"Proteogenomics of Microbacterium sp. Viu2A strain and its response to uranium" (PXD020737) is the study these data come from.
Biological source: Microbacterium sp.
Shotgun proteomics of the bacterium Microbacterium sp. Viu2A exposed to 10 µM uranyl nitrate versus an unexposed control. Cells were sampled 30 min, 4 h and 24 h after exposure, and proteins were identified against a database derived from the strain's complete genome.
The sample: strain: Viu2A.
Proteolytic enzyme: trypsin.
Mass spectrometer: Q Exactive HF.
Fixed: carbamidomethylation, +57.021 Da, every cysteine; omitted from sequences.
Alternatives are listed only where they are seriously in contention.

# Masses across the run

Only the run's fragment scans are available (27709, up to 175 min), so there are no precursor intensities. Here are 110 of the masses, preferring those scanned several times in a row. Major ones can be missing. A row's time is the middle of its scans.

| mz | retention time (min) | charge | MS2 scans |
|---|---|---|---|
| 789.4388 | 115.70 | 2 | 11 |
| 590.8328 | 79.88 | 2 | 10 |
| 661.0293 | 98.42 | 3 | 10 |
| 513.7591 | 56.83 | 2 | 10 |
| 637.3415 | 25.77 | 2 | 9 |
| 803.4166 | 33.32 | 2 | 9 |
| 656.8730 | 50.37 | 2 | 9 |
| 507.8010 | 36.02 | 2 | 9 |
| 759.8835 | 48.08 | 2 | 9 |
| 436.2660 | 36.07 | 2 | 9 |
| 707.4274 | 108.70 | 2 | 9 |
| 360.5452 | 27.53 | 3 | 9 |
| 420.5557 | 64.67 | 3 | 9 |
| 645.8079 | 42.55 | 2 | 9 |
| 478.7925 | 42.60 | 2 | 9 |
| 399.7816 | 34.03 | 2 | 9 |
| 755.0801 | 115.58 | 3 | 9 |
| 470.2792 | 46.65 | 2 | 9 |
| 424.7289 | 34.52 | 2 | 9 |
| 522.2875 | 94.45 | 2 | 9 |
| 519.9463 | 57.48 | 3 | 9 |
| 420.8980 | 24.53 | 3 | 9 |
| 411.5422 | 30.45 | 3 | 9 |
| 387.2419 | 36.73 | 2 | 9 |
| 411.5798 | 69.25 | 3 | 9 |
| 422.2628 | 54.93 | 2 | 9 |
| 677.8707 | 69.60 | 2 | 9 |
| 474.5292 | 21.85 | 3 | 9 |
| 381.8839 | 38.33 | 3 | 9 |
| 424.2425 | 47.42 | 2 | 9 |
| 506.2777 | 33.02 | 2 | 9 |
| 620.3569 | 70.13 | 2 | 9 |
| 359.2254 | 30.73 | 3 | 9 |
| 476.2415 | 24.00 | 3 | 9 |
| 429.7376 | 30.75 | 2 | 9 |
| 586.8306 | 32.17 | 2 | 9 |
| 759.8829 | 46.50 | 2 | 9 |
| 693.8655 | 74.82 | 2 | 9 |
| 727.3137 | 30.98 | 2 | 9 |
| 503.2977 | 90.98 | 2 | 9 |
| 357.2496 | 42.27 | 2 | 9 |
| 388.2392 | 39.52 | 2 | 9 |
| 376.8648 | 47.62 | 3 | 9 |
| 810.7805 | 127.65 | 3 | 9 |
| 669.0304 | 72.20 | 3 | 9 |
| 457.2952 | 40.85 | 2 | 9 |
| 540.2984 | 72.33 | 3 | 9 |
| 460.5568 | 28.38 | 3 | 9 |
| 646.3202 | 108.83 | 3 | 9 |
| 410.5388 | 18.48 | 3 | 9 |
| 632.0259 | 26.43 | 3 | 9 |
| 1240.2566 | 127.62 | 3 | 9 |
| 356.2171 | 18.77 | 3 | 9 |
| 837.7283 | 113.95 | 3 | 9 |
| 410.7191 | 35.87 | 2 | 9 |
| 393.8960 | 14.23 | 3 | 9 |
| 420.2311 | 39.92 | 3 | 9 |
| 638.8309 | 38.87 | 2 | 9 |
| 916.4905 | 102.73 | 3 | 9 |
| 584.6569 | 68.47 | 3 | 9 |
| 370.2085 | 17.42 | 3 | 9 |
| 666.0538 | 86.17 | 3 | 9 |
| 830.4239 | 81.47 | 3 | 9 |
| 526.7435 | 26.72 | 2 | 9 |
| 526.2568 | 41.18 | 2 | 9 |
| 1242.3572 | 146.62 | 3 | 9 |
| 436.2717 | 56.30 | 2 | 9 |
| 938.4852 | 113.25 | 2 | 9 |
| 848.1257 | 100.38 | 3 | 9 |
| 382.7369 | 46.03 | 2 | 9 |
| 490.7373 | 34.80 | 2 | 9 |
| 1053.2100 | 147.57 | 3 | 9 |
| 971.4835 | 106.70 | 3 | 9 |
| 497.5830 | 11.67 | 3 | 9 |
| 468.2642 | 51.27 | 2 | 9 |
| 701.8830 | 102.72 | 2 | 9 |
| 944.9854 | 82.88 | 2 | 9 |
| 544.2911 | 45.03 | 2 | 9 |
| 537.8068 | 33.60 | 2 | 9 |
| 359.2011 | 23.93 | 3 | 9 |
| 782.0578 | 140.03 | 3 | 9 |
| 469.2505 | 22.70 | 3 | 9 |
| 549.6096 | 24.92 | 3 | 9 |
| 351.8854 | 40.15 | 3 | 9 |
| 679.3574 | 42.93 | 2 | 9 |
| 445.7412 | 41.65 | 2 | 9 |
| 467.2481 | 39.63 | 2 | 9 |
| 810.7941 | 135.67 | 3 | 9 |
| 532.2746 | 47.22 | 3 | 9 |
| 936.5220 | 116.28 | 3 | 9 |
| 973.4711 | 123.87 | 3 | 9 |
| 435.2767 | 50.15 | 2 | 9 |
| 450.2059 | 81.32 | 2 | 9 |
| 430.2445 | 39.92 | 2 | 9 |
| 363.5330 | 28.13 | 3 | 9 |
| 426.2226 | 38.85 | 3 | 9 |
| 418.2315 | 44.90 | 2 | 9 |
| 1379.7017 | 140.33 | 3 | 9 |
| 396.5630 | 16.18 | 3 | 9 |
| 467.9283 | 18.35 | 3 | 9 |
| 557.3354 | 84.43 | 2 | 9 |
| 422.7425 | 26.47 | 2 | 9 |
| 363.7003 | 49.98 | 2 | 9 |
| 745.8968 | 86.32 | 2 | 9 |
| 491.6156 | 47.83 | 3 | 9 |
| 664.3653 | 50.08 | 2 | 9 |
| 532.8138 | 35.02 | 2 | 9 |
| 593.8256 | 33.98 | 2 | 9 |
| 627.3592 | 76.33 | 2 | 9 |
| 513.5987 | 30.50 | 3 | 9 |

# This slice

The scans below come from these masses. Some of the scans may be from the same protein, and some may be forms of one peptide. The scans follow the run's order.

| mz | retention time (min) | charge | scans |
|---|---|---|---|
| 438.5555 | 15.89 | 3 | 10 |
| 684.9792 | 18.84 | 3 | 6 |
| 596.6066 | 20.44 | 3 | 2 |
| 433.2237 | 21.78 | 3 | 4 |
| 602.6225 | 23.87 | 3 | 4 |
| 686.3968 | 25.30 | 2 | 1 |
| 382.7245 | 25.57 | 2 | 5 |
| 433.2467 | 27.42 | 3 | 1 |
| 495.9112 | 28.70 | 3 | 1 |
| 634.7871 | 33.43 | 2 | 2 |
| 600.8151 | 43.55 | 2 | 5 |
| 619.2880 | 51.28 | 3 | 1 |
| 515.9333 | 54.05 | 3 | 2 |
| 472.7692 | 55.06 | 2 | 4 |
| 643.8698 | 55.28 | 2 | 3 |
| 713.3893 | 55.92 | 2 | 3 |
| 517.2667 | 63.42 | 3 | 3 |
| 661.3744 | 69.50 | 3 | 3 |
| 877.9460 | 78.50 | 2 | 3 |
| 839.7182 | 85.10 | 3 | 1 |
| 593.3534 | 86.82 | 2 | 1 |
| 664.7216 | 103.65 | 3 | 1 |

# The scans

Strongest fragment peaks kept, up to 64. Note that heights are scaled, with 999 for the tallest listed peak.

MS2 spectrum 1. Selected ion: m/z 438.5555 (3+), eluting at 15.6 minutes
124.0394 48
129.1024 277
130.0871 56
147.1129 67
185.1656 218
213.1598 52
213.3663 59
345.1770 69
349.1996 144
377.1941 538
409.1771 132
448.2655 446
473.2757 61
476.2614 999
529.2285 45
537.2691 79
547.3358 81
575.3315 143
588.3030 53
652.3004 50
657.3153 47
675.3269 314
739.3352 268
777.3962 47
Peak annotations: 147.1129: y_1 +K; 409.1771: y_3 +M(ox)D; 537.2691: y_4 +K; 652.3004: y_5 +D; 739.3352: y_6 +S; 377.1941: b_3 +RGY; 476.2614: b_4 +V; 575.3315: b_5 +V; 777.3962: b_7 +SD; 129.1024: y_1-H2O; 130.0871: y_1-NH3; 345.1770: y_3-CH4SO; 473.2757: y_4-CH4SO; 588.3030: y_5-CH4SO; 349.1996: a_3; 448.2655: a_4; 547.3358: a_5
Leading candidate: RGYVVSDKM(ox)DK (prob. 99%)

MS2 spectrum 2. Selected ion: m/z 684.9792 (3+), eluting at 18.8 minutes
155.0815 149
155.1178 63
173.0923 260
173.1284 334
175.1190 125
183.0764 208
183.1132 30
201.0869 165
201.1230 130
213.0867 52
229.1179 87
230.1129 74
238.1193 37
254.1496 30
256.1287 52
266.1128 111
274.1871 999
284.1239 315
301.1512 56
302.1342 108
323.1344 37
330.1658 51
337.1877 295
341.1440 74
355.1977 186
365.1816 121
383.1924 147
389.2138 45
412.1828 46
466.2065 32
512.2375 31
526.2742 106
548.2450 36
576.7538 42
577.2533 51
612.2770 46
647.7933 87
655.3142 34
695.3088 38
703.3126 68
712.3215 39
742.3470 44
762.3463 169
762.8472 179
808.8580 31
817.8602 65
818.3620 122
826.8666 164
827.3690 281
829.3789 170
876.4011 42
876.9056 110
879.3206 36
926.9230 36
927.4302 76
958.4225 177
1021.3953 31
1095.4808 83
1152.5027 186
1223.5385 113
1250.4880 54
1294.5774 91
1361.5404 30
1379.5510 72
Peak annotations: 175.1190: y_1 +R; 274.1871: y_2 +V; 389.2138: y_3 +D; 526.2742: y_4 +H; 655.3142: y_5 +E; 742.3470: y_6 +S; 829.3789: y_7 +S; 958.4225: y_8 +E; 1095.4808: y_9 +H; 548.2450: y_9 2+; 1152.5027: y_10 +G; 576.7538: y_10 2+; 1223.5385: y_11 +A; 612.2770: y_11 2+; 1294.5774: y_12 +A; 647.7933: y_12 2+; 762.3463: y_14 2+ +TQ; 826.8666: y_15 2+ +E; 876.4011: y_16 2+ +V; 926.9230: y_17 2+ +T; 201.0869: b_2 +EA; 302.1342: b_3 +T; 703.3126: y_13-NH3 2+; 817.8602: y_15-H2O 2+; 183.0764: b_2-H2O; 284.1239: b_3-H2O; 383.1924: b_4-H2O; 512.2375: b_5-H2O; 173.0923: a_2; 173.1284: TV-CO internal; 183.1132: TV-H2O internal; 201.1230: TV internal; 229.1179: VE internal; 230.1129: TQ internal; 301.1512: TQA internal; 330.1658: TVE internal; 577.2533: y_10 2+ iso1; 762.8472: y_14 2+ iso1; 818.3620: y_15-H2O 2+ iso1; 827.3690: y_15 2+ iso1; 927.4302: y_17 2+ iso1
Leading candidate: EATVETQAAGHESSEHDVR (prob. 99%)

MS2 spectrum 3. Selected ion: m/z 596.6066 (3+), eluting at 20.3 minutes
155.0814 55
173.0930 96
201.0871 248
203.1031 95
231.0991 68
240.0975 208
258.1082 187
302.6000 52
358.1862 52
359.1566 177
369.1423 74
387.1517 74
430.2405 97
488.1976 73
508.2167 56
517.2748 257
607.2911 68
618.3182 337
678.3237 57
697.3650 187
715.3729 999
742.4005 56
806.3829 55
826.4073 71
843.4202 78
Peak annotations: 430.2405: y_4; 517.2748: y_5 +S; 618.3182: y_6 +T; 715.3729: y_7 +P; 358.1862: y_7 2+; 843.4202: y_8 +Q; 231.0991: b_2 +TE; 359.1566: b_3 +Q; 488.1976: b_4 +E; 697.3650: y_7-H2O; 826.4073: y_8-NH3; 203.1031: a_2; 173.0930: AE-CO internal; 201.0871: AE internal; 240.0975: EQ-H2O internal; 258.1082: EQ internal; 369.1423: EQE-H2O internal; 387.1517: EQE internal
Leading candidate: TEQEEQAEQPTSSAPR (prob. 99%)

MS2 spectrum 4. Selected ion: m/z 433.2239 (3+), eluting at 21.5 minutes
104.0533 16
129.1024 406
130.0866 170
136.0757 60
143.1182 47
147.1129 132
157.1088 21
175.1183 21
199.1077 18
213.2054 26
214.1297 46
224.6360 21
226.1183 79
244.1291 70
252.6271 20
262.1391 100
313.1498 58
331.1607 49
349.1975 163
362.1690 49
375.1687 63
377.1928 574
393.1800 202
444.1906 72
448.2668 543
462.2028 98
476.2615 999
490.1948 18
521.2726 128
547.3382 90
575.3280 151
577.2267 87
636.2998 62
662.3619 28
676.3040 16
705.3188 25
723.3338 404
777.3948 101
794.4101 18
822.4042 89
Relative to scan 1, this peptide measures about 15.99 Da lighter. Shared peaks include scan 1's b_3, b_4, b_5, b_7 and y_1. Moved by the same mass: scan 1's y_3 to 393.1800, y_4 to 521.2726, y_5 to 636.2998, y_6 to 723.3338.
Peak annotations: 147.1129: y_1 +K; 262.1391: y_2 +D; 393.1800: y_3 +M; 521.2726: y_4 +K; 636.2998: y_5 +D; 723.3338: y_6 +S; 362.1690: y_6 2+; 822.4042: y_7 +V; 214.1297: b_2 +RG; 377.1928: b_3 +Y; 476.2615: b_4 +V; 575.3280: b_5 +V; 662.3619: b_6 +S; 777.3948: b_7 +D; 129.1024: y_1-H2O; 130.0866: y_1-NH3; 244.1291: y_2-H2O; 375.1687: y_3-H2O; 252.6271: y_4-NH3 2+; 705.3188: y_6-H2O; 349.1975: a_3; 448.2668: a_4; 547.3382: a_5; 313.1498: SDK-H2O internal; 331.1607: SDK internal; 462.2028: SDKM internal; 490.1948: DKMD internal; 104.0533: imm M; 136.0757: imm Y
Leading candidate: RGYVVSDKMDK (prob. 99%)

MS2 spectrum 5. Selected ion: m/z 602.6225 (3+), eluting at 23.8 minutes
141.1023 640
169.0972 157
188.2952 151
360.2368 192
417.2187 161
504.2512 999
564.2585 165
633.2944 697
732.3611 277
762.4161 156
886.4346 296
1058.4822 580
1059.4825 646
Peak annotations: 504.2512: y_5; 633.2944: y_6 +E; 732.3611: y_7 +V; 886.4346: y_9 +GP; 1058.4822: y_11 +GD; 169.0972: b_2 +AP; 141.1023: a_2; 1059.4825: y_11 iso1
Leading candidate: APGSANHIGDGPVEGGQRS (prob. 90%)

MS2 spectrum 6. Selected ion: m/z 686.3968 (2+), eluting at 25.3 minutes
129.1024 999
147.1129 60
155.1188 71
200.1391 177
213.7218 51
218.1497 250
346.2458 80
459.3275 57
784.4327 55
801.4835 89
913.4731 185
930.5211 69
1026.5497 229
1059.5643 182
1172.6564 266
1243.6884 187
Peak annotations: 147.1129: y_1 +K; 218.1497: y_2 +A; 346.2458: y_3 +K; 459.3275: y_4 +L; 801.4835: y_7 +NVE; 930.5211: y_8 +E; 1059.5643: y_9 +E; 1172.6564: y_10 +L; 1243.6884: y_11 +A; 200.1391: b_2 +KA; 784.4327: b_7; 913.4731: b_8 +E; 1026.5497: b_9 +L; 129.1024: y_1-H2O
Leading candidate: KALEENVELKAK (prob. 99%)

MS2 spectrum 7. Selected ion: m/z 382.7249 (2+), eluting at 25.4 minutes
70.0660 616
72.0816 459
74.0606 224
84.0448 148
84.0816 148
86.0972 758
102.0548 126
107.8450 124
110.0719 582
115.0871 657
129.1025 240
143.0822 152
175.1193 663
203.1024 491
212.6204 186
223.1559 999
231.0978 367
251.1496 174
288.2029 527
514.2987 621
Peak annotations: 175.1193: y_1 +R; 84.0816: imm K-NH3; 86.0972: imm L/I
Leading candidate: KFLSGGR (prob. 25%)

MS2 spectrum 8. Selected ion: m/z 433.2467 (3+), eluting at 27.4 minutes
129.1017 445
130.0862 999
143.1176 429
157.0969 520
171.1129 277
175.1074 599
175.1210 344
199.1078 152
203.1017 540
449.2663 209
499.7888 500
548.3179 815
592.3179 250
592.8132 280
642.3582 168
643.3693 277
Peak annotations: 175.1210: y_1 +R; 642.3582: y_6; 449.2663: y_8 2+ +VR; 499.7888: y_9 2+ +T; 548.3179: y_10 2+ +P; 203.1017: b_2 +TT; 175.1074: a_2; 143.1176: GI-CO internal; 171.1129: GI internal; 199.1078: TP internal
Leading candidate: TTPTVRPGIAER (prob. 90%)

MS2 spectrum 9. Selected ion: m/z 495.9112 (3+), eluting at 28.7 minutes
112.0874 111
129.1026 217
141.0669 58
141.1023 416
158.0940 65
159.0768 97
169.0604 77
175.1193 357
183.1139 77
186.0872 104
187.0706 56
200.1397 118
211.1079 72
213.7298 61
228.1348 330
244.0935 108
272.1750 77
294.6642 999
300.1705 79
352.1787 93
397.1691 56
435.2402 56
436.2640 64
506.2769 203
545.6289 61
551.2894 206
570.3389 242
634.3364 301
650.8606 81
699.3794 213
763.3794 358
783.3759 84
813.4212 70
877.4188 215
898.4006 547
Peak annotations: 175.1193: y_1 +R; 294.6642: y_4 2+ +ERQ; 352.1787: y_5 2+ +D; 300.1705: b_2 +LW; 783.3759: b_6; 898.4006: b_7 +D; 158.0940: y_1-NH3; 272.1750: a_2; 112.0874: imm R-NH3
Leading candidate: LWPRDDDERQR (prob. 90%)

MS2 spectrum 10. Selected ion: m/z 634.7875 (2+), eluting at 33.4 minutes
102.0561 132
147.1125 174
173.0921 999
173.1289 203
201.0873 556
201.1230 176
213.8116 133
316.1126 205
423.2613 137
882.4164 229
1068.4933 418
Peak annotations: 147.1125: y_1 +K; 423.2613: y_3 +YL; 882.4164: y_7; 1068.4933: y_9 +DA; 201.0873: b_2 +AE; 316.1126: b_3 +D; 173.0921: a_2; 102.0561: imm E
Leading candidate: AEDADNETYLK (prob. 99%)

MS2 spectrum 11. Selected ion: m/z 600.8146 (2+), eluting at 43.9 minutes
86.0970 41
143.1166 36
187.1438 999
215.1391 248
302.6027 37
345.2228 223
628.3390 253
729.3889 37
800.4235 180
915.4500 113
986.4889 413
Peak annotations: 345.2228: y_3 +GIR; 628.3390: y_6 +PAD; 729.3889: y_7 +T; 800.4235: y_8 +A; 915.4500: y_9 +D; 986.4889: y_10 +A; 215.1391: b_2 +TI; 187.1438: a_2; 86.0970: imm L/I
Leading candidate: TIADATPADGIR (prob. 99%)

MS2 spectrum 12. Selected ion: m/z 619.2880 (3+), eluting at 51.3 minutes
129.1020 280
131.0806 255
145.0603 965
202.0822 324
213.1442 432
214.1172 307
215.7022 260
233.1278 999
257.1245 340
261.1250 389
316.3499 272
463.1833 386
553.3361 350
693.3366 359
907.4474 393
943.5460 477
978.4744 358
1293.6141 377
Peak annotations: 693.3366: y_6; 907.4474: y_8 +DV; 978.4744: y_9 +A; 1293.6141: y_12 +SDL; 145.0603: b_2 +SG; 202.0822: b_3 +G; 129.1020: y_1-H2O; 463.1833: PYSD internal
Leading candidate: SGGTPYSDLADVDTDKSK (prob. 90%)

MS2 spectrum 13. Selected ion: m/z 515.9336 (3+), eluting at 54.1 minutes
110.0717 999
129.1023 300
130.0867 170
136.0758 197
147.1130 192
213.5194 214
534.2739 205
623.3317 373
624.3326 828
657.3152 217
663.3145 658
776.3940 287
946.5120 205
Peak annotations: 147.1130: y_1 +K; 657.3152: y_7; 534.2739: b_4; 663.3145: b_5 +E; 776.3940: b_6 +L; 946.5120: b_8 +IG; 129.1023: y_1-H2O; 130.0867: y_1-NH3; 110.0717: imm H; 136.0758: imm Y
Leading candidate: YRVDELIGHGGMAK (prob. 90%)

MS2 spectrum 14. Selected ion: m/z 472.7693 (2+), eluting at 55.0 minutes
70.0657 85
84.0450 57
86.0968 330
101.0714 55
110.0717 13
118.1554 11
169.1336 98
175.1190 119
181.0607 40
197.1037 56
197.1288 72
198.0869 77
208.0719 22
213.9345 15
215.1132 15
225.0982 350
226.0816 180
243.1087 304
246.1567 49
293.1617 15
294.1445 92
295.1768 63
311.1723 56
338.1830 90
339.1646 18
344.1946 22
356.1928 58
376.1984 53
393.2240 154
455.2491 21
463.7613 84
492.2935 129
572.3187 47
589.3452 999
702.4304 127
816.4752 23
Peak annotations: 175.1190: y_1 +R; 246.1567: y_2 +A; 393.2240: y_3 +F; 492.2935: y_4 +V; 589.3452: y_5 +P; 295.1768: y_5 2+; 702.4304: y_6 +I; 816.4752: y_7 +N; 243.1087: b_2 +QN; 356.1928: b_3 +I; 376.1984: y_3-NH3; 572.3187: y_5-NH3; 225.0982: b_2-H2O; 226.0816: b_2-NH3; 338.1830: b_3-H2O; 339.1646: b_3-NH3; 101.0714: a_1; 215.1132: a_2; 463.7613: parent-H2O 2+; 169.1336: PV-CO internal; 197.1288: PV internal; 344.1946: PVF internal; 70.0657: imm P; 84.0450: imm Q-NH3; 86.0968: imm L/I
Leading candidate: QNIPVFAR (prob. 99%)

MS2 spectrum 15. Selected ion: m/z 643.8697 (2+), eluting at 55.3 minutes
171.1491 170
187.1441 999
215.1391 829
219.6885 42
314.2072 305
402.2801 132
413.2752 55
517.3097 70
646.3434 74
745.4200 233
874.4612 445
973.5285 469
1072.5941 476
Peak annotations: 402.2801: y_3 +RVK; 517.3097: y_4 +D; 646.3434: y_5 +E; 745.4200: y_6 +V; 874.4612: y_7 +E; 973.5285: y_8 +V; 1072.5941: y_9 +V; 215.1391: b_2 +TI; 314.2072: b_3 +V; 413.2752: b_4 +V; 187.1441: a_2
Leading candidate: TIVVEVEDRVK (prob. 99%)

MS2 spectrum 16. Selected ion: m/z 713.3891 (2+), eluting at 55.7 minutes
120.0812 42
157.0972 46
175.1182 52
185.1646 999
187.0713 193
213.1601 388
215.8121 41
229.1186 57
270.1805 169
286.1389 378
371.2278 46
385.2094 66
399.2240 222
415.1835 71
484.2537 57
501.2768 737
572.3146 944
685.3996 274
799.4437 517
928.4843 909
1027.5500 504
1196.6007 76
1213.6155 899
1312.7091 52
Peak annotations: 175.1182: y_1 +R; 501.2768: y_5; 572.3146: y_6 +A; 685.3996: y_7 +I; 799.4437: y_8 +N; 928.4843: y_9 +E; 1027.5500: y_10 +V; 1213.6155: y_12 +GE; 213.1601: b_2 +IV; 270.1805: b_3 +G; 399.2240: b_4 +E; 484.2537: y_5-NH3; 1196.6007: y_12-NH3; 185.1646: a_2; 371.2278: a_4; 157.0972: VG internal; 187.0713: GE internal; 229.1186: EV internal; 286.1389: VGE internal; 385.2094: VGEV internal; 415.1835: GEVE internal
Leading candidate: IVGEVENIAPAASR (prob. 99%)

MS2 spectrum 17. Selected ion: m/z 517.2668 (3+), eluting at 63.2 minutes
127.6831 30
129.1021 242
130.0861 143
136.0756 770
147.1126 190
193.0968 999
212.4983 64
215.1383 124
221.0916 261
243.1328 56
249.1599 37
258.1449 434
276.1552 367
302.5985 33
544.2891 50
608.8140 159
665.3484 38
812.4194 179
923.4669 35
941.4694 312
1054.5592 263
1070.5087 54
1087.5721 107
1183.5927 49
Peak annotations: 147.1126: y_1 +K; 276.1552: y_2 +E; 1087.5721: y_9; 544.2891: y_9 2+; 608.8140: y_10 2+ +E; 665.3484: y_11 2+ +I; 221.0916: b_2 +GY; 129.1021: y_1-H2O; 130.0861: y_1-NH3; 258.1449: y_2-H2O; 193.0968: a_2; 215.1383: IE-CO internal; 243.1328: IE internal; 136.0756: imm Y
Leading candidate: GYIEGQLRELDEK (prob. 90%)

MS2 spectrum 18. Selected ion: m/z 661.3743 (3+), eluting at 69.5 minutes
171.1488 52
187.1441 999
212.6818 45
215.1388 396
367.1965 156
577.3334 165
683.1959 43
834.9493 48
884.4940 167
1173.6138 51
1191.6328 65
Peak annotations: 367.1965: y_3 +YGK; 577.3334: y_5 +PL; 834.9493: y_14 2+; 884.4940: y_15 2+ +V; 215.1388: b_2 +TI; 187.1441: a_2
Leading candidate: TIVVEVEDRVKHPLYGK (prob. 90%)

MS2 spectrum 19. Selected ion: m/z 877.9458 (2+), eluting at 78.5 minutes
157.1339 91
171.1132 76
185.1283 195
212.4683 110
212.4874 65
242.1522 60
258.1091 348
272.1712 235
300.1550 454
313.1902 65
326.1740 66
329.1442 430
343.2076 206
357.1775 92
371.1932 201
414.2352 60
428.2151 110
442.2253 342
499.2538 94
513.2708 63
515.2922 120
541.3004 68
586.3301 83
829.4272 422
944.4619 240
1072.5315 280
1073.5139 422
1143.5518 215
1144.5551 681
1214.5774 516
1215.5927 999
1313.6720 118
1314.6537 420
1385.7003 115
Peak annotations: 272.1712: y_2 +PR; 343.2076: y_3 +A; 515.2922: y_5 +AT; 586.3301: y_6 +A; 829.4272: y_8 +GW; 944.4619: y_9 +D; 1072.5315: y_10 +Q; 1143.5518: y_11 +A; 1214.5774: y_12 +A; 1313.6720: y_13 +V; 185.1283: b_2 +AL; 300.1550: b_3 +D; 371.1932: b_4 +A; 442.2253: b_5 +A; 541.3004: b_6 +V; 157.1339: a_2; 414.2352: a_5; 171.1132: AV internal; 258.1091: DAA internal; 357.1775: DAAV internal
Leading candidate: ALDAAVAAQDGWAATAPR (prob. 99%)

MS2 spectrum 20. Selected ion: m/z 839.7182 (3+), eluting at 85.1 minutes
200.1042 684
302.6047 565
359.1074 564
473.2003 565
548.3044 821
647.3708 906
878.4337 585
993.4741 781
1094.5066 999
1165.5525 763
Peak annotations: 548.3044: y_6; 647.3708: y_7 +V; 878.4337: y_9 +CA; 993.4741: y_10 +D; 1094.5066: y_11 +T; 1165.5525: y_12 +A; 473.2003: b_5; 200.1042: AQ internal
Leading candidate: SDAQATAAFDVSSTATDCAVSAATAK (prob. 90%)

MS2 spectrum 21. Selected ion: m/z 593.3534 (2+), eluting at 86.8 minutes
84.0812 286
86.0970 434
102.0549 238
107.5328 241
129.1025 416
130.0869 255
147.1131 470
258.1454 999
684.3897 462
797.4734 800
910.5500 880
Peak annotations: 147.1131: y_1 +K; 684.3897: b_5; 797.4734: b_6 +I; 910.5500: b_7 +L; 129.1025: y_1-H2O; 130.0869: y_1-NH3; 258.1454: y_2-H2O; 84.0812: imm K-NH3; 86.0970: imm L/I; 102.0549: imm E
Leading candidate: WRLVEILEK (prob. 99%)

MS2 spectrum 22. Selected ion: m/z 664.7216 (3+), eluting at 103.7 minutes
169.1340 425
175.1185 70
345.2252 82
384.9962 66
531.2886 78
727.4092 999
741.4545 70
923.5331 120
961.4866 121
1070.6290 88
Peak annotations: 175.1185: y_1 +R; 345.2252: y_3 +AV; 531.2886: y_5 +AD; 727.4092: y_7 +PV; 923.5331: y_9 +PV; 741.4545: b_7
Leading candidate: GTLLKDIISAGPVPVADAVR (prob. 90%)

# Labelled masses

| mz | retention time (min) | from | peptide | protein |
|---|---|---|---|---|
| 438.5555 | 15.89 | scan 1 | RGYVVSDKM(ox)DK | rpsQ |
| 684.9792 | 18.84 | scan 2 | EATVETQAAGHESSEHDVR | rpsQ |
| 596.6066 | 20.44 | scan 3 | TEQEEQAEQPTSSAPR | Response regulator (A0ACD4BCA7) |
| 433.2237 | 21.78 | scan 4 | RGYVVSDKMDK | rpsQ |
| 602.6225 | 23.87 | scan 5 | APGSANHIGDGPVEGGQRS | Uncharacterized protein (A0ACD4B292) |
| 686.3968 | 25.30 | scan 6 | KALEENVELKAK | DivIVA domain-containing protein (A0ACD4B9V8) |
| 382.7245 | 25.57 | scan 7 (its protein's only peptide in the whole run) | KFLSGGR (only a guess) | Sugar ABC transporter permease (A0A147EWZ1), if the peptide is right (rests on one peptide) |
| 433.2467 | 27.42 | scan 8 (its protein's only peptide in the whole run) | TTPTVRPGIAER | M20/M25/M40 family metallo-hydrolase (A0ACD4BBF7) (rests on one peptide) |
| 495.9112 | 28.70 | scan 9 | LWPRDDDERQR | glpX |
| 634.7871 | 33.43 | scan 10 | AEDADNETYLK | MetQ/NlpA family ABC transporter substrate-binding protein (A0ACD4B9F6) |
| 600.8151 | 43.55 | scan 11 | TIADATPADGIR | NAD-dependent succinate-semialdehyde dehydrogenase (A0ACD4B3R4) |
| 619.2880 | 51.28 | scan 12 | SGGTPYSDLADVDTDKSK | MetQ/NlpA family ABC transporter substrate-binding protein (A0ACD4B9F6) |
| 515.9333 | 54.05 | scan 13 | YRVDELIGHGGMAK | non-specific serine/threonine protein kinase (A0A4Y4B0H0) |
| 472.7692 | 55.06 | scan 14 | QNIPVFAR | Transketolase (A0AAD4A0F8) |
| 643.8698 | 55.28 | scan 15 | TIVVEVEDRVK | rpsQ |
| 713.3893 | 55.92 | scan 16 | IVGEVENIAPAASR | EfeM/EfeO family lipoprotein (A0ACD4B1M9) |
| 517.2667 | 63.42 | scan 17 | GYIEGQLRELDEK | DivIVA domain-containing protein (A0ACD4B9V8) |
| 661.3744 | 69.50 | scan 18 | TIVVEVEDRVKHPLYGK | rpsQ |
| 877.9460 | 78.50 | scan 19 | ALDAAVAAQDGWAATAPR | NAD-dependent succinate-semialdehyde dehydrogenase (A0ACD4B3R4) |
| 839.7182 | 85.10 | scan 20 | SDAQATAAFDVSSTATDCAVSAATAK | EfeM/EfeO family lipoprotein (A0ACD4B1M9) |
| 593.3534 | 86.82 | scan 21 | WRLVEILEK | rpsQ |
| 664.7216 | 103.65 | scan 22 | GTLLKDIISAGPVPVADAVR | non-specific serine/threonine protein kinase (A0A4Y4B0H0) |

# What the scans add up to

- Scans 1, 2, 4, 15, 18 and 21: 5 peptides of Small ribosomal subunit protein uS17 (rpsQ, A0AAD3ZZC7, Microbacterium maritypicum). These scans cover residues 6-24, 36-63 and 100-108 of its 110 residues.
- Scans 6 and 17: 2 peptides of DivIVA domain-containing protein (NMQ05_07210, A0ACD4B9V8, Microbacterium maritypicum). These scans cover residues 40-51 and 172-184 of its 198 residues.
- Scans 10 and 12: 2 peptides of MetQ/NlpA family ABC transporter substrate-binding protein (NMQ05_05960, A0ACD4B9F6, Microbacterium maritypicum). These scans cover residues 168-185 and 245-255 of its 303 residues.
- Scans 11 and 19: 2 peptides of NAD-dependent succinate-semialdehyde dehydrogenase (NMQ05_14295, A0ACD4B3R4, Microbacterium maritypicum). These scans cover residues 45-74 of its 488 residues.
- Scans 13 and 22: 2 peptides of non-specific serine/threonine protein kinase (MLI01_01260, A0A4Y4B0H0, Microbacterium maritypicum). These scans cover residues 12-25 and 101-120 of its 562 residues.
- Scans 16 and 20: 2 peptides of EfeM/EfeO family lipoprotein (NMQ05_10435, A0ACD4B1M9, Microbacterium maritypicum). These scans cover residues 28-53 and 81-94 of its 410 residues.